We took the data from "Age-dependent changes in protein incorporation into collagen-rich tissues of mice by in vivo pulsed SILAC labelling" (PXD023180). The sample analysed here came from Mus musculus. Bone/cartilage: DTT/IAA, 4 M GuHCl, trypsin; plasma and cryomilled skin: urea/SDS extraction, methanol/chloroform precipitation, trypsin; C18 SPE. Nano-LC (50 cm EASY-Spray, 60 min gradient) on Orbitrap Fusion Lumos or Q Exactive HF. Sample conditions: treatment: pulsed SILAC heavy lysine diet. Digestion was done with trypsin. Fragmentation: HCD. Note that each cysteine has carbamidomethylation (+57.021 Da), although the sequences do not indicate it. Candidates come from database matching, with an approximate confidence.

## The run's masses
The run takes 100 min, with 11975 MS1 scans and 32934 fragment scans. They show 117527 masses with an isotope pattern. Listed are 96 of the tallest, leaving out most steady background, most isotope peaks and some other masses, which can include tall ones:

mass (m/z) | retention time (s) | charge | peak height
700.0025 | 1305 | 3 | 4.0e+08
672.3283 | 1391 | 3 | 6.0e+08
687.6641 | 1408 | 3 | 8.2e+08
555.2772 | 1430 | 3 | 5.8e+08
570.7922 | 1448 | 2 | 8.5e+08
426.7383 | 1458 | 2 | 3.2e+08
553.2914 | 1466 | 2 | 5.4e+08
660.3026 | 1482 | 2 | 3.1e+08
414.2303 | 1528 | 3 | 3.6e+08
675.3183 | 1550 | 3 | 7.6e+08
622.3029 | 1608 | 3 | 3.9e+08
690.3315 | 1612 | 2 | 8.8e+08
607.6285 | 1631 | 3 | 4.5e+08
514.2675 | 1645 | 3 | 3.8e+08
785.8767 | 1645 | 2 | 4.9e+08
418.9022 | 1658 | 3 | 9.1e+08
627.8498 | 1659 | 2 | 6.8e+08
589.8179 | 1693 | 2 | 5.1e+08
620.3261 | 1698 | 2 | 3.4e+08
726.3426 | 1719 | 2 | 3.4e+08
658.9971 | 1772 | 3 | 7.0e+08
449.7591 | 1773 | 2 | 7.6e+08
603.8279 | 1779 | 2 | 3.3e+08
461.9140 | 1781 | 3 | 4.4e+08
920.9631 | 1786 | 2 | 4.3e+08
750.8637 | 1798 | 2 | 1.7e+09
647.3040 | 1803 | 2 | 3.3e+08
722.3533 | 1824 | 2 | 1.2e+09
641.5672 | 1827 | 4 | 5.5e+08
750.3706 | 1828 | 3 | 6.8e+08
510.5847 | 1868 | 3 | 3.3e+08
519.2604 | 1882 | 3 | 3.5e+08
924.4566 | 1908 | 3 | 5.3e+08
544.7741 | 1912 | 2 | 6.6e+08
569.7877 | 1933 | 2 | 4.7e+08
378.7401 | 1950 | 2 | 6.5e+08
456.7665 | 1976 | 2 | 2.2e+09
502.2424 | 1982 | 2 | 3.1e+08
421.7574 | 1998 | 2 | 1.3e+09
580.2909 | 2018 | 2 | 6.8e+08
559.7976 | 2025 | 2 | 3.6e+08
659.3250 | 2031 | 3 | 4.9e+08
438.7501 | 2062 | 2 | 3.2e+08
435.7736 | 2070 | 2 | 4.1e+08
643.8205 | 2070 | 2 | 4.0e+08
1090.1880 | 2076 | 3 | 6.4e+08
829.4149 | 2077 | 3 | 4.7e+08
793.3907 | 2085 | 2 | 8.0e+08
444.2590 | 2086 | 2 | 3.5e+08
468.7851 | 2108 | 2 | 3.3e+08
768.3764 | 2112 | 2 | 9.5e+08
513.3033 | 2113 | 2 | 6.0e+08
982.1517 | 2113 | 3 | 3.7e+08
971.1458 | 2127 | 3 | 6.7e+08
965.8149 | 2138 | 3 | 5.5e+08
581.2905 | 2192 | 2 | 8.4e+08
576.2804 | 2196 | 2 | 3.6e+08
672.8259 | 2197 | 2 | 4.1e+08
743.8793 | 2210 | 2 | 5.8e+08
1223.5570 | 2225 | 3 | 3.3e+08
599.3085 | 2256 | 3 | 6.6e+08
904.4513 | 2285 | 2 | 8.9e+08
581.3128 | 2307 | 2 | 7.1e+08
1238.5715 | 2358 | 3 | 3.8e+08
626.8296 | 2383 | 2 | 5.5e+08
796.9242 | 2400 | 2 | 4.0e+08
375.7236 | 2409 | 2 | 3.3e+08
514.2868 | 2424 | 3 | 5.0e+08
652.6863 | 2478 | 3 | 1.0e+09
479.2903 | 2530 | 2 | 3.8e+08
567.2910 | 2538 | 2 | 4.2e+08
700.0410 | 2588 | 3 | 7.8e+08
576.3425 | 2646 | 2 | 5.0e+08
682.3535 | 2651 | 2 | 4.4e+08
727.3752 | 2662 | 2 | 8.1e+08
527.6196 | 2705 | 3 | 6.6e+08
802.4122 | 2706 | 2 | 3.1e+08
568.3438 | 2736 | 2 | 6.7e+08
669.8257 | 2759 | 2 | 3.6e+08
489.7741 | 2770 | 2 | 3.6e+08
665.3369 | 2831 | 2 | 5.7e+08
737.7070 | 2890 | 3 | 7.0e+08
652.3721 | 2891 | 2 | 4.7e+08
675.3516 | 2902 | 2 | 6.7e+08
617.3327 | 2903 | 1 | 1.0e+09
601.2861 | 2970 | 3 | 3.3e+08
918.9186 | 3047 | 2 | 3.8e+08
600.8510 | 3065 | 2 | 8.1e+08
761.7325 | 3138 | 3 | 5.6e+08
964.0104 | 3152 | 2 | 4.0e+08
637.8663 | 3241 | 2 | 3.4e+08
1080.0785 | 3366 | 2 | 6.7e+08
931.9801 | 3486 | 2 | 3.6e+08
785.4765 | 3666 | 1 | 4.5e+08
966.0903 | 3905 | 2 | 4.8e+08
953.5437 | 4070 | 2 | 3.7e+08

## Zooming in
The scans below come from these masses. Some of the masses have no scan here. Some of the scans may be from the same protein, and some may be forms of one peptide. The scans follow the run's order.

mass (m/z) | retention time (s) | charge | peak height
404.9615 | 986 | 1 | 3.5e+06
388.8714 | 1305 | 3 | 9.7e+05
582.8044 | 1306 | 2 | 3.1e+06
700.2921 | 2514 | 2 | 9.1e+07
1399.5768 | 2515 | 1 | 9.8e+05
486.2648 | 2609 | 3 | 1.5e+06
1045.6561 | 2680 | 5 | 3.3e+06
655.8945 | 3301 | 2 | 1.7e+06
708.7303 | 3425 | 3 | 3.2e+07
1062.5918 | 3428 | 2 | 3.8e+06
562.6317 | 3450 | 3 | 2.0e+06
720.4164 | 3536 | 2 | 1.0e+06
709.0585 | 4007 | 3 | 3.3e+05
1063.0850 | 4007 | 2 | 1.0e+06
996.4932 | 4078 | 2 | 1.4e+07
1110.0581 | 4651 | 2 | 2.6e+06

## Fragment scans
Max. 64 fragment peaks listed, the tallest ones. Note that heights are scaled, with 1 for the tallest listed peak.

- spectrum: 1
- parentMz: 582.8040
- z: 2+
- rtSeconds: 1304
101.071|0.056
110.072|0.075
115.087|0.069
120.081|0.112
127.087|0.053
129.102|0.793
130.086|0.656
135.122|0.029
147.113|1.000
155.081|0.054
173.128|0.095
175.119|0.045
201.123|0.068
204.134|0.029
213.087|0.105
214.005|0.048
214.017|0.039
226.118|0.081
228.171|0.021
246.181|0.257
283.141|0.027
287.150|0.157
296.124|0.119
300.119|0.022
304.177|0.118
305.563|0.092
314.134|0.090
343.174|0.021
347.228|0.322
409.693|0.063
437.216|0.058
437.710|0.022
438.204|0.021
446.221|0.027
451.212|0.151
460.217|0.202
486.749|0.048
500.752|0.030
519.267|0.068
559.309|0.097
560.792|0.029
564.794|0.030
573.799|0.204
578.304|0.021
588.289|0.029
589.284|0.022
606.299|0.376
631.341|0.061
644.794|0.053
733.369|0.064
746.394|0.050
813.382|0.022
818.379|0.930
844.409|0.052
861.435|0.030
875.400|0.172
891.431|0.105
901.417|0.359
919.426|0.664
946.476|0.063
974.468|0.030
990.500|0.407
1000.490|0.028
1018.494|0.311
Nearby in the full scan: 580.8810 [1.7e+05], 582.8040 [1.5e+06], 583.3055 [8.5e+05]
Assignment: FRQSSPDTVK
Match confidence: 0.99
Could also be: nothing close
Fragment annotation: 147.113 [y1], 246.181 [y2], 347.228 [y3], 559.309 [y5], 733.369 [y7], 861.435 [y8], 304.177 [b2], 519.267 [b4], 606.299 [b5], 818.379 [b7], 409.693 [b7++], 919.426 [b8], 460.217 [b8++], 1018.494 [b9], 129.102 [y1-H2O], 130.086 [y1-NH3], 228.171 [y2-H2O], 844.409 [y8-NH3], 287.150 [b2-NH3], 588.289 [b5-H2O], 343.174 [b6-H2O++], 901.417 [b8-H2O], 451.212 [b8-H2O++], 1000.490 [b9-H2O], 578.304 [a5], 891.431 [a8], 990.500 [a9], 573.799 [precursor-H2O++], 173.128 [int TV-CO], 201.123 [int TV], 213.087 [int PD], 296.124 [int PDT-H2O], 300.119 [int SPD], 314.134 [int PDT], 101.071 [imm. Q], 120.081 [imm. F]

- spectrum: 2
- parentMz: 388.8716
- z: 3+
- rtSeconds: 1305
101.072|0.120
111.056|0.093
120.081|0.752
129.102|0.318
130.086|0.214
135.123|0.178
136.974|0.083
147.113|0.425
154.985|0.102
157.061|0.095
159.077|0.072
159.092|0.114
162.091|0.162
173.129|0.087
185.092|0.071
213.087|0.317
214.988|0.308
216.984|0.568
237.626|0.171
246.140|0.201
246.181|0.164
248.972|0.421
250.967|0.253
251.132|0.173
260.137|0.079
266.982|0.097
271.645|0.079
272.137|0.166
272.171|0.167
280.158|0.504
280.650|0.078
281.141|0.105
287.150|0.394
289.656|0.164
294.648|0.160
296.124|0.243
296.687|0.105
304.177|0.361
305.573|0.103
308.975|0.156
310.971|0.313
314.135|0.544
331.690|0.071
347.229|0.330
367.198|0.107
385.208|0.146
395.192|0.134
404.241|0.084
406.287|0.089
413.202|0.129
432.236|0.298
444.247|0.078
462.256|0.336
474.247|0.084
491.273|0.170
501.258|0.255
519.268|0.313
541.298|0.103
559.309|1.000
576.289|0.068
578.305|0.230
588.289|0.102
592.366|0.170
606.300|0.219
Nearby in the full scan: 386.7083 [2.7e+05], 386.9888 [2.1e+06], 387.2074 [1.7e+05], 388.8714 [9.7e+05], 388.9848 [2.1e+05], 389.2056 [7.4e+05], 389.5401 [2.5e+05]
The same neutral mass as scan 1, in a different charge state and at about the same time. Recurring here: scan 1's b2, b4, b5, y1, y2, y3 and y5.
Assignment: FRQSSPDTVK
Match confidence: 0.99
Could also be: nothing close
Fragment annotation: 147.113 [y1], 246.181 [y2], 347.229 [y3], 462.256 [y4], 559.309 [y5], 280.158 [y5++], 304.177 [b2], 432.236 [b3], 519.268 [b4], 260.137 [b4++], 606.300 [b5], 129.102 [y1-H2O], 130.086 [y1-NH3], 444.247 [y4-H2O], 541.298 [y5-H2O], 271.645 [y5-NH3++], 287.150 [b2-NH3], 501.258 [b4-H2O], 251.132 [b4-H2O++], 588.289 [b5-H2O], 294.648 [b5-H2O++], 404.241 [a3], 491.273 [a4], 578.305 [a5], 185.092 [int SP], 213.087 [int PD], 296.124 [int PDT-H2O], 314.135 [int PDT], 413.202 [int PDTV], 101.072 [imm. Q], 120.081 [imm. F]

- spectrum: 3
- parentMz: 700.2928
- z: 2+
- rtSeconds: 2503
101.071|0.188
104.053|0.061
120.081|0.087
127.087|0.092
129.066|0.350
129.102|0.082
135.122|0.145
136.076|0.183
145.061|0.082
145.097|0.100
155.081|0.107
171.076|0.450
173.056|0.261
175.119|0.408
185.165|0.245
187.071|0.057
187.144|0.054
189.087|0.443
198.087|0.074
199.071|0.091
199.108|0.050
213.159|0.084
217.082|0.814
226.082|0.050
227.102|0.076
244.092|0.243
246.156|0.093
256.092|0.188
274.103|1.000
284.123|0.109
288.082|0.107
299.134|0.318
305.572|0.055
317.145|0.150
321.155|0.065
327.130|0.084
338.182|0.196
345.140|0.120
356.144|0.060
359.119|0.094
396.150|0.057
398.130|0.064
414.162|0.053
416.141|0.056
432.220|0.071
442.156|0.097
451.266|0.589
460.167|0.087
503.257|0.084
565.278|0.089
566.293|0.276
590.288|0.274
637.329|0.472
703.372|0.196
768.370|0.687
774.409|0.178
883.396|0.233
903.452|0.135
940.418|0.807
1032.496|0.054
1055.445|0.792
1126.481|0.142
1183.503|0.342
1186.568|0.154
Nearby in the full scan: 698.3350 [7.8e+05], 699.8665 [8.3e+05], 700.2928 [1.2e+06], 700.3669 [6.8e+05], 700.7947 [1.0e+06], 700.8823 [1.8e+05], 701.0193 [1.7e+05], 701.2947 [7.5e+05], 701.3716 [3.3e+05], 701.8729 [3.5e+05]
Assignment: TDGADGDMADLYR
Match confidence: 0.99
Could also be: nothing close
Fragment annotation: 175.119 [y1], 338.182 [y2], 451.266 [y3], 566.293 [y4], 637.329 [y5], 768.370 [y6], 883.396 [y7], 940.418 [y8], 1055.445 [y9], 1126.481 [y10], 1183.503 [y11], 217.082 [b2], 274.103 [b3], 345.140 [b4], 460.167 [b5], 321.155 [y2-NH3], 199.071 [b2-H2O], 256.092 [b3-H2O], 327.130 [b4-H2O], 442.156 [b5-H2O], 189.087 [a2], 317.145 [a4], 101.071 [int GA-CO], 129.066 [int GA], 145.061 [int DG-CO], 173.056 [int DG], 187.071 [int AD], 244.092 [int DGA], 288.082 [int DGD], 359.119 [int DGAD], 104.053 [imm. M], 136.076 [imm. Y]

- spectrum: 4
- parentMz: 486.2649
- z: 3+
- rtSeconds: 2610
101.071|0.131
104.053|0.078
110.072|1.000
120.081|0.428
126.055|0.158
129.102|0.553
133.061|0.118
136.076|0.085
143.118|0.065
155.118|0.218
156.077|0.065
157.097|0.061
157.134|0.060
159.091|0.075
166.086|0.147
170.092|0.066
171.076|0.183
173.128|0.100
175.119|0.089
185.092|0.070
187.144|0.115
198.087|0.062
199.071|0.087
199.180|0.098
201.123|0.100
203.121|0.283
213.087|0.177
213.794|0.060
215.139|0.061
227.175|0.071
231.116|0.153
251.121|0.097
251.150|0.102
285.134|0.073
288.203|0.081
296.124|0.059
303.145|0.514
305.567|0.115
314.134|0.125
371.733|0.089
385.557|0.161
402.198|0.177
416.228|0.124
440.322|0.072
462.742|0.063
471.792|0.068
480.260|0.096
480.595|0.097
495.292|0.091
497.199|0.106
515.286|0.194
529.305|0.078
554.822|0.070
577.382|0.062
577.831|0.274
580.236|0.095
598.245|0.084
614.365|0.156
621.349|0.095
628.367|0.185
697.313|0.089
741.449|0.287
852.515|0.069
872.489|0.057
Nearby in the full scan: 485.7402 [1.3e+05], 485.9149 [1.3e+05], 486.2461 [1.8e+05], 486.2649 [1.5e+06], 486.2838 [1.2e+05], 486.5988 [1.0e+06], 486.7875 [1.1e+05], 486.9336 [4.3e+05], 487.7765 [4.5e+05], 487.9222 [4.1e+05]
Assignment: QSSPDTVKVVIHF
Match confidence: 0.99
Could also be: nothing close
Fragment annotation: 166.086 [y1], 303.145 [y2], 416.228 [y3], 614.365 [y5], 371.733 [y6++], 471.792 [y8++], 529.305 [y9++], 385.557 [y10+++], 621.349 [y11++], 285.134 [y2-H2O], 198.087 [b2-H2O], 199.071 [b2-NH3], 497.199 [b5-H2O], 598.245 [b6-H2O], 697.313 [b7-H2O], 462.742 [b9-H2O++], 101.071 [a1], 480.260 [precursor-H2O+++], 157.097 [int SP-CO], 173.128 [int TV-CO], 185.092 [int SP], 201.123 [int TV], 213.087 [int PD], 251.150 [int IH], 296.124 [int PDT-H2O], 314.134 [int PDT], 440.322 [int KVVI], 110.072 [imm. H], 120.081 [imm. F], 480.595 [precursor-H2O+++ iso1]

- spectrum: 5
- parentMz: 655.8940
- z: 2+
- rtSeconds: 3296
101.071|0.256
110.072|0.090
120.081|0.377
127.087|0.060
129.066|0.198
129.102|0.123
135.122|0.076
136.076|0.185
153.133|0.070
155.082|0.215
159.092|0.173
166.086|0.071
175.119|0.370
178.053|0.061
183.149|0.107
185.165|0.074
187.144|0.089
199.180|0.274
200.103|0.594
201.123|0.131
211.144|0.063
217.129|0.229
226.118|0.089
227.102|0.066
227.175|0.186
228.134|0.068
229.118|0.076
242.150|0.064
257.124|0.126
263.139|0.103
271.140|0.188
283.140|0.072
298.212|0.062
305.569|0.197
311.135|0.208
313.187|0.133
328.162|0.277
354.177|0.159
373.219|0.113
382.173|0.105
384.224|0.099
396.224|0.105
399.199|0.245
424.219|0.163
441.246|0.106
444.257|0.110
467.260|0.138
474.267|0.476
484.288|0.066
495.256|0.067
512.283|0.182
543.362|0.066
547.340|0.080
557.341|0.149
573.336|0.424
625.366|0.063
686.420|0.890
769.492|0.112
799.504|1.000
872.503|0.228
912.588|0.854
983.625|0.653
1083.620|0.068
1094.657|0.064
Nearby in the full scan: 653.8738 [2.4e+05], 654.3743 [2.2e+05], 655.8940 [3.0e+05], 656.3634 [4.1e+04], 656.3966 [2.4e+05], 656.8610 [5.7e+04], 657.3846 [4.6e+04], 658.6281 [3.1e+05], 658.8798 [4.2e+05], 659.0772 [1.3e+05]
Assignment: AGAQALILVGLER
Match confidence: 0.99
Could also be: nothing close
Fragment annotation: 175.119 [y1], 474.267 [y4], 573.336 [y5], 686.420 [y6], 799.504 [y7], 912.588 [y8], 983.625 [y9], 129.066 [b2], 200.103 [b3], 328.162 [b4], 399.199 [b5], 512.283 [b6], 625.366 [b7], 1094.657 [y10-NH3], 547.340 [y10-H2O++], 311.135 [b4-NH3], 382.173 [b5-NH3], 495.256 [b6-NH3], 101.071 [a2], 484.288 [a6], 199.180 [int LI-CO], 227.175 [int LI], 257.124 [int GAQ], 271.140 [int AQA], 298.212 [int ALI], 313.187 [int QAL], 384.224 [int AQAL]

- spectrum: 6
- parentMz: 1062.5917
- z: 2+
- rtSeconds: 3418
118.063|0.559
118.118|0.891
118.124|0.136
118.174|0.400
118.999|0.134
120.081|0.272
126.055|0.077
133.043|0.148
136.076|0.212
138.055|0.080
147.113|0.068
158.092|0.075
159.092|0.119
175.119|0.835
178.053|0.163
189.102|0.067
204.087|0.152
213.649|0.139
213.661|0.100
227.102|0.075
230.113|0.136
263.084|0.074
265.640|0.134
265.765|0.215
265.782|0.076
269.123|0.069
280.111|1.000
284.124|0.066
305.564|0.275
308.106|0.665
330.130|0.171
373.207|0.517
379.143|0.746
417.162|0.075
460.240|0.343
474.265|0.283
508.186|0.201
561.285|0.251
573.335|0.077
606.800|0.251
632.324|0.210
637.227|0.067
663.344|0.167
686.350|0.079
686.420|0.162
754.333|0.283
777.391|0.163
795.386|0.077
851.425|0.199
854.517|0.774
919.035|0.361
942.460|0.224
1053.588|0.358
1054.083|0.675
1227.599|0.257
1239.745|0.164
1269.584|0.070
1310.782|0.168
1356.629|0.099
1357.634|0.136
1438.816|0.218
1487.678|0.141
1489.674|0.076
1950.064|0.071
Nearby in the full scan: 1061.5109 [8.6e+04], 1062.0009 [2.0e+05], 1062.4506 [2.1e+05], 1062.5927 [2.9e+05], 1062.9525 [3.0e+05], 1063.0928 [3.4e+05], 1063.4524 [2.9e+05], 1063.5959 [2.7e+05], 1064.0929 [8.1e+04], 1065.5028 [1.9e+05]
Against scan 5, the neutral mass is about 813.40 Da heavier. The peaks in common include that scan's y1, y4, y5 and y6. Shifted by that mass: that scan's b2 to 942.460 (b9 here).
Assignment: ASEELRQAGAQALILVGLER
Match confidence: 0.99
Could also be: nothing close
Fragment annotation: 175.119 [y1], 474.265 [y4], 573.335 [y5], 686.420 [y6], 1239.745 [y12], 1310.782 [y13], 1438.816 [y14], 854.517 [y16++], 919.035 [y17++], 417.162 [b4], 686.350 [b6], 942.460 [b9], 606.800 [b12++], 663.344 [b13++], 1950.064 [b19], 158.092 [y1-NH3], 1053.588 [precursor-H2O++], 1054.083 [precursor-NH3++]

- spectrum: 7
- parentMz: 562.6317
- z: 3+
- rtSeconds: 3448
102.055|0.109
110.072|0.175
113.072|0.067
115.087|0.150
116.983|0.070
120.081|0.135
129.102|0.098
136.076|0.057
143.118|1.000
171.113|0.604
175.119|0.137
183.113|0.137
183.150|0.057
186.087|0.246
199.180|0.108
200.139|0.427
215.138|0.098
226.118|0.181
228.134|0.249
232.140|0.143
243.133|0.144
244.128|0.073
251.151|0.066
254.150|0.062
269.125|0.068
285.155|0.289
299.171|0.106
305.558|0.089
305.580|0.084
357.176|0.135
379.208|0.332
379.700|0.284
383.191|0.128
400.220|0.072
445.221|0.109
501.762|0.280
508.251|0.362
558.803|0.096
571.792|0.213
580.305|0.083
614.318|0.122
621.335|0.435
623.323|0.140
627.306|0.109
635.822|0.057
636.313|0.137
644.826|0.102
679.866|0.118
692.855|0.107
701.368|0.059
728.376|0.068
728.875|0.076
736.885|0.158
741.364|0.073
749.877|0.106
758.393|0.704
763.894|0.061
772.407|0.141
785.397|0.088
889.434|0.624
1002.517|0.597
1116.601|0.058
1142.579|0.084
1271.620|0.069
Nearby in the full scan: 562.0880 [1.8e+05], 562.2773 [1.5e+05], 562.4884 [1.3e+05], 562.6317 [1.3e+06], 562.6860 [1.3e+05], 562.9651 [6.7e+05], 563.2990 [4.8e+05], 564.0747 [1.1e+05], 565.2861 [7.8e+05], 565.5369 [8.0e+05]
Assignment: VANLER[Deamidated]LMHLEFGR
Match confidence: 0.90
Could also be: nothing close
Fragment annotation: 175.119 [y1], 232.140 [y2], 379.208 [y3], 508.251 [y4], 621.335 [y5], 758.393 [y6], 379.700 [y6++], 889.434 [y7], 445.221 [y7++], 1002.517 [y8], 501.762 [y8++], 580.305 [y9++], 644.826 [y10++], 701.368 [y11++], 171.113 [b2], 285.155 [b3], 741.364 [y6-NH3], 1142.579 [y9-NH3], 571.792 [y9-NH3++], 1271.620 [y10-NH3], 635.822 [y10-H2O++], 636.313 [y10-NH3++], 692.855 [y11-NH3++], 749.877 [y12-NH3++], 785.397 [y13-NH3++], 143.118 [a2], 186.087 [int AN], 200.139 [int NL-CO], 215.138 [int LE-CO], 228.134 [int NL], 243.133 [int LE], 251.151 [int HL], 299.171 [int ANL], 357.176 [int NLE], 400.220 [int LER[Deamidated]], 102.055 [imm. E], 110.072 [imm. H], 120.081 [imm. F]

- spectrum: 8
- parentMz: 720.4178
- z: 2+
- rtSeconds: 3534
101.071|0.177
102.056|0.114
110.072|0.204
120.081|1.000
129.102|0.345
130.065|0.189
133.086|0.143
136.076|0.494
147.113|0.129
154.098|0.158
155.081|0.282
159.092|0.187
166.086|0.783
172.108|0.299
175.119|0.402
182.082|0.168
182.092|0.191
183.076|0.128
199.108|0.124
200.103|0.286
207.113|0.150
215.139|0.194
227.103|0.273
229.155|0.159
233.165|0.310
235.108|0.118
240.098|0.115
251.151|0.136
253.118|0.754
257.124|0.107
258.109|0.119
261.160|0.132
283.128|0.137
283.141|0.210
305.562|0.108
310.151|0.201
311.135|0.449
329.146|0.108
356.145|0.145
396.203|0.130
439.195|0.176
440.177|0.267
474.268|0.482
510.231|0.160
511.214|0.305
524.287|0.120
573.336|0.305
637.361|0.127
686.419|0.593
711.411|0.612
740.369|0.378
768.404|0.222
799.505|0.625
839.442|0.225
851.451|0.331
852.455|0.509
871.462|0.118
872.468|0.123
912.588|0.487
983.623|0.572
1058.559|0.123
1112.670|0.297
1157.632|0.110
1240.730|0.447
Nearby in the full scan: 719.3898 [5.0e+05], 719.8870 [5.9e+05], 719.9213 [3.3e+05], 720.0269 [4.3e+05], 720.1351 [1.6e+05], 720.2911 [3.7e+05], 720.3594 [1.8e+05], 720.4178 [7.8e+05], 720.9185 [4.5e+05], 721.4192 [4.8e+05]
Against scan 5, this peptide measures about 129.05 Da heavier. Shared peaks include that scan's y1, y4, y5, y6, y7, y8 and y9.
Assignment: QAGAQ[Deamidated]ALILVGLER
Match confidence: 0.99
Could also be: nothing close
Fragment annotation: 175.119 [y1], 474.268 [y4], 573.336 [y5], 686.419 [y6], 799.505 [y7], 912.588 [y8], 983.623 [y9], 1112.670 [y10], 1240.730 [y12], 200.103 [b2], 257.124 [b3], 182.092 [b2-H2O], 183.076 [b2-NH3], 240.098 [b3-NH3], 310.151 [b4-H2O], 311.135 [b4-NH3], 439.195 [b5-H2O], 440.177 [b5-NH3], 510.231 [b6-H2O], 511.214 [b6-NH3], 101.071 [a1], 172.108 [a2], 711.411 [precursor-H2O++], 258.109 [int GAQ[Deamidated]], 329.146 [int AGAQ[Deamidated]], 102.056 [imm. E]

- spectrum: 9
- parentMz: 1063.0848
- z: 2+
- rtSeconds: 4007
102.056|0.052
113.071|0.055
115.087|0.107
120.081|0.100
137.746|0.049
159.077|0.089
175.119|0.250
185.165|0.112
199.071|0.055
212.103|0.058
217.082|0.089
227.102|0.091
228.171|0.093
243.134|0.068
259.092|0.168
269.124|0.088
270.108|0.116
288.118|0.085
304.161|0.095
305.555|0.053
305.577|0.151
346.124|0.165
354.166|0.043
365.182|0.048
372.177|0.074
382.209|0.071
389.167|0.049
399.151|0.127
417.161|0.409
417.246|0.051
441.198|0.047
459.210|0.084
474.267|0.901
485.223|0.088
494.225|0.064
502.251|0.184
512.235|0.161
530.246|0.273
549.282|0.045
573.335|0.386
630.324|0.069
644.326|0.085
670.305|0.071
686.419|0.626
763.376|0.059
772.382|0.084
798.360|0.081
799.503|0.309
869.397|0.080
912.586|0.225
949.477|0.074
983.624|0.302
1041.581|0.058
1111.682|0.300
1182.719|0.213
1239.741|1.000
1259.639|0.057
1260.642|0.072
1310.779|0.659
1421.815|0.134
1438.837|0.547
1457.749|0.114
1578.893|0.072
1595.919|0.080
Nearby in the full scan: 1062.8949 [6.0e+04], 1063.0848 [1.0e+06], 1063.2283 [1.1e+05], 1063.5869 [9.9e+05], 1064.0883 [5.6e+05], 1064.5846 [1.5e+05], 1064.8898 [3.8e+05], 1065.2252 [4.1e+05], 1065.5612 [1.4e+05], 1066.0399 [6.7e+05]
Relative to scan 6, this peptide measures about 0.99 Da heavier. Shared peaks include scan 6's b4, y1, y4, y5, y6, y12, y13 and y14.
Assignment: ASEELR[Deamidated]QAGAQALILVGLER
Match confidence: 0.90
Could also be: nothing close
Fragment annotation: 175.119 [y1], 304.161 [y2], 417.246 [y3], 474.267 [y4], 573.335 [y5], 686.419 [y6], 799.503 [y7], 912.586 [y8], 983.624 [y9], 1111.682 [y10], 1182.719 [y11], 1239.741 [y12], 1310.779 [y13], 1438.837 [y14], 1595.919 [y15], 159.077 [b2], 288.118 [b3], 417.161 [b4], 530.246 [b5], 1421.815 [y14-NH3], 1578.893 [y15-NH3], 270.108 [b3-H2O], 399.151 [b4-H2O], 512.235 [b5-H2O], 670.305 [b6-NH3], 798.360 [b7-NH3], 869.397 [b8-NH3], 389.167 [a4], 502.251 [a5], 199.071 [int SE-H2O], 217.082 [int SE], 243.134 [int EL], 259.092 [int EE], 346.124 [int SEE], 354.166 [int EEL-H2O], 372.177 [int EEL], 459.210 [int SEEL], 102.056 [imm. E]

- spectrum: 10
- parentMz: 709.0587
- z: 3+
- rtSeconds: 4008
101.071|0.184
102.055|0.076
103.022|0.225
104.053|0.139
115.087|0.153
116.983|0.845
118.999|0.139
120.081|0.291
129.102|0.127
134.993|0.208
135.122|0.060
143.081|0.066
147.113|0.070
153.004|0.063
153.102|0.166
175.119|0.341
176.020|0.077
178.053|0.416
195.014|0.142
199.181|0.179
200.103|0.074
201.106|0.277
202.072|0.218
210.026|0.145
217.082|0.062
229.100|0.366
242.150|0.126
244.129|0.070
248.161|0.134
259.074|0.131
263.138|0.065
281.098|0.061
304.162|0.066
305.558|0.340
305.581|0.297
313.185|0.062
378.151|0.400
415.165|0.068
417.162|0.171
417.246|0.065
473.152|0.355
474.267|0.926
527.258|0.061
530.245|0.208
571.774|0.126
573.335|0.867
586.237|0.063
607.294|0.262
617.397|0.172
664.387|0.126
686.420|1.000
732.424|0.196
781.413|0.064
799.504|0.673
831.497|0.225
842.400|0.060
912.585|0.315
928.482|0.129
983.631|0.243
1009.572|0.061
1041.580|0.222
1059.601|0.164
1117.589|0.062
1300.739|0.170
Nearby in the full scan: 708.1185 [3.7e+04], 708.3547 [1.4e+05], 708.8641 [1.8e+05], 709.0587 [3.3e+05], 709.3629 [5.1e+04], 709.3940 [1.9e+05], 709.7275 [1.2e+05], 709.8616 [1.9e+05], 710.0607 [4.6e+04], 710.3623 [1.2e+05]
The same neutral mass as scan 9, at another charge and at about the same time. The peaks in common include that scan's y2, y3, y4, y5, y6, y7, y8 and y9.
Assignment: ASEELR[Deamidated]QAGAQALILVGLER
Match confidence: 0.90
Could also be: nothing close
Fragment annotation: 175.119 [y1], 304.162 [y2], 417.246 [y3], 474.267 [y4], 573.335 [y5], 686.420 [y6], 799.504 [y7], 912.585 [y8], 983.631 [y9], 417.162 [b4], 530.245 [b5], 571.774 [b11++], 607.294 [b12++], 200.103 [int AGA], 313.185 [int QAL], 101.071 [imm. Q], 102.055 [imm. E]

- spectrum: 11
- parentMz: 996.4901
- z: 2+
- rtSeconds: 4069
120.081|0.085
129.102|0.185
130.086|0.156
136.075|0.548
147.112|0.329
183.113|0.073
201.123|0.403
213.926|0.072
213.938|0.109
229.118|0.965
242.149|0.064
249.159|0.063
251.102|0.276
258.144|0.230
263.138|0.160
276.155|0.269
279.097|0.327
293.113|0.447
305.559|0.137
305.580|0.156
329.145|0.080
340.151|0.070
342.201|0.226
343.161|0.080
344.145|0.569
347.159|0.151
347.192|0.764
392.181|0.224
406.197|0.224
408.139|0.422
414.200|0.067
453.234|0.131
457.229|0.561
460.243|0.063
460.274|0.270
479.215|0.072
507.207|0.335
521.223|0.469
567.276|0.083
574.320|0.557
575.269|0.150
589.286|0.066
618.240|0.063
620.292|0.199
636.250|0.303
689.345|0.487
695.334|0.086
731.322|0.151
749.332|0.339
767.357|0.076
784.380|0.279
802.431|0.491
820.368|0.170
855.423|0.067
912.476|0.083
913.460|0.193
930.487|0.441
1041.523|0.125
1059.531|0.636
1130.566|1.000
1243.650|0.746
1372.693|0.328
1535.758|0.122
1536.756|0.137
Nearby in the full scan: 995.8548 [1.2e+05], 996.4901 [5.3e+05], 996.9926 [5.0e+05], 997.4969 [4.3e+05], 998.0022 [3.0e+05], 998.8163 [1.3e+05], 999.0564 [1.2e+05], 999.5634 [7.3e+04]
Assignment: LDLDYELAEQLDNIAEK
Match confidence: 0.99
Could also be: nothing close
Fragment annotation: 147.112 [y1], 276.155 [y2], 347.192 [y3], 460.274 [y4], 574.320 [y5], 689.345 [y6], 802.431 [y7], 930.487 [y8], 1059.531 [y9], 1130.566 [y10], 1243.650 [y11], 1372.693 [y12], 1535.758 [y13], 229.118 [b2], 342.201 [b3], 457.229 [b4], 620.292 [b5], 749.332 [b6], 129.102 [y1-H2O], 130.086 [y1-NH3], 258.144 [y2-H2O], 912.476 [y8-H2O], 913.460 [y8-NH3], 1041.523 [y9-H2O], 731.322 [b6-H2O], 201.123 [a2], 242.149 [int QL], 251.102 [int DY-CO], 279.097 [int DY], 293.113 [int YE], 329.145 [int AEQ], 343.161 [int LDN], 344.145 [int DLD], 392.181 [int LDY], 406.197 [int YEL], 408.139 [int DYE], 414.200 [int DNIA], 507.207 [int DLDY], 521.223 [int LDYE], 136.075 [imm. Y], 1536.756 [y13 iso1]

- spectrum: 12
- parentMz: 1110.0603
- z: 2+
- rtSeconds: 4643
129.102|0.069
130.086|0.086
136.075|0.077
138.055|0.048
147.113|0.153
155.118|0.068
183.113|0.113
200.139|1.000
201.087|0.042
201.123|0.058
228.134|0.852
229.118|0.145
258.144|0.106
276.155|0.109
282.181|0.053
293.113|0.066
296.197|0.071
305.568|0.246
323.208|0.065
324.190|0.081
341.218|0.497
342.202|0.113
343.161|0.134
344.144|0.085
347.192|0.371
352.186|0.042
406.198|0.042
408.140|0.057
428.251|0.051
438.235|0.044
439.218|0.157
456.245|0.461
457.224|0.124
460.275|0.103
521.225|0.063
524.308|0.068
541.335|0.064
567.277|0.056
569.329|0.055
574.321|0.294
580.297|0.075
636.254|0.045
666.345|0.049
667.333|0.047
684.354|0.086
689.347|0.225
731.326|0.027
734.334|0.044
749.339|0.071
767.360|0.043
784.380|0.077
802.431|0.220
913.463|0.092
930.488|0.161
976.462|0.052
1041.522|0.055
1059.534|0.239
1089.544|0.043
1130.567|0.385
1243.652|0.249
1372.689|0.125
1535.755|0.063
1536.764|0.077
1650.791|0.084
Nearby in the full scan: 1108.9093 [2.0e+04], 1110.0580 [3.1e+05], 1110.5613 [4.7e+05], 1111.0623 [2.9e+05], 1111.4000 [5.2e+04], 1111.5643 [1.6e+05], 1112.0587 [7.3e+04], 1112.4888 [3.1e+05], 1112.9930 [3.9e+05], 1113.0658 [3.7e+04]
Against scan 11, the neutral mass is about 227.14 Da heavier. Shared peaks include scan 11's y6, y7, y8, y9, y10, y11, y12 and y13. Shifted by that mass: scan 11's b3 to 569.329 (b5 here), b4 to 684.354 (b6 here), b6 to 976.462 (b8 here).
Assignment: NLLDLDYELAEQLDNIAEK
Match confidence: 0.99
Could also be: nothing close
Fragment annotation: 147.113 [y1], 276.155 [y2], 347.192 [y3], 460.275 [y4], 574.321 [y5], 689.347 [y6], 802.431 [y7], 930.488 [y8], 1059.534 [y9], 1130.567 [y10], 1243.652 [y11], 1372.689 [y12], 1535.755 [y13], 1650.791 [y14], 228.134 [b2], 341.218 [b3], 456.245 [b4], 569.329 [b5], 684.354 [b6], 976.462 [b8], 1089.544 [b9], 129.102 [y1-H2O], 130.086 [y1-NH3], 258.144 [y2-H2O], 913.463 [y8-NH3], 1041.522 [y9-H2O], 323.208 [b3-H2O], 324.190 [b3-NH3], 438.235 [b4-H2O], 439.218 [b4-NH3], 666.345 [b6-H2O], 667.333 [b6-NH3], 200.139 [a2], 428.251 [a4], 541.335 [a5], 201.087 [int AE], 201.123 [int LD-CO], 229.118 [int LD], 293.113 [int YE], 342.202 [int LLD], 343.161 [int LDN], 344.144 [int DLD], 406.198 [int YEL], 408.140 [int DYE], 521.225 [int LDYE], 136.075 [imm. Y], 1536.764 [y13 iso1]

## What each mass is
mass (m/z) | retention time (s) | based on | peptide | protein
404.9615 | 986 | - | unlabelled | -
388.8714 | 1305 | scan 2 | FRQSSPDTVK | Col6a3
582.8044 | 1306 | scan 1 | FRQSSPDTVK | Col6a3
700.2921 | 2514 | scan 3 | TDGADGDMADLYR | Col6a3
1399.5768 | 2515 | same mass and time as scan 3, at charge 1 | TDGADGDMADLYR | Col6a3
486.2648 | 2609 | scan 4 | QSSPDTVKVVIHF | Col6a3
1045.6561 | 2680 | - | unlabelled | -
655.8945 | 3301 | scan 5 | AGAQALILVGLER | Col6a3
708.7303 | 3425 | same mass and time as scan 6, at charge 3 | ASEELRQAGAQALILVGLER | Col6a3
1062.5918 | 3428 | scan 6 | ASEELRQAGAQALILVGLER | Col6a3
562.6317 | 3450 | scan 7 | VANLER[Deamidated]LMHLEFGR | Col6a3
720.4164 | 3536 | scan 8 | QAGAQ[Deamidated]ALILVGLER | Col6a3
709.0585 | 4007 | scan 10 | ASEELR[Deamidated]QAGAQALILVGLER | Col6a3
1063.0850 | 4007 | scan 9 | ASEELR[Deamidated]QAGAQALILVGLER | Col6a3
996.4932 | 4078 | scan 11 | LDLDYELAEQLDNIAEK | Col6a3
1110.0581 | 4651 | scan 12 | NLLDLDYELAEQLDNIAEK | Col6a3

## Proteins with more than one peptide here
- Scans 1, 2, 3, 4, 5, 6, 7, 8, 9, 10, 11 and 12: 9 peptides of Collagen alpha-3(VI) chain (Col6a3, E9PWQ3). These scans cover residues 1934-1995 and 2006-2024 of its 3284 residues.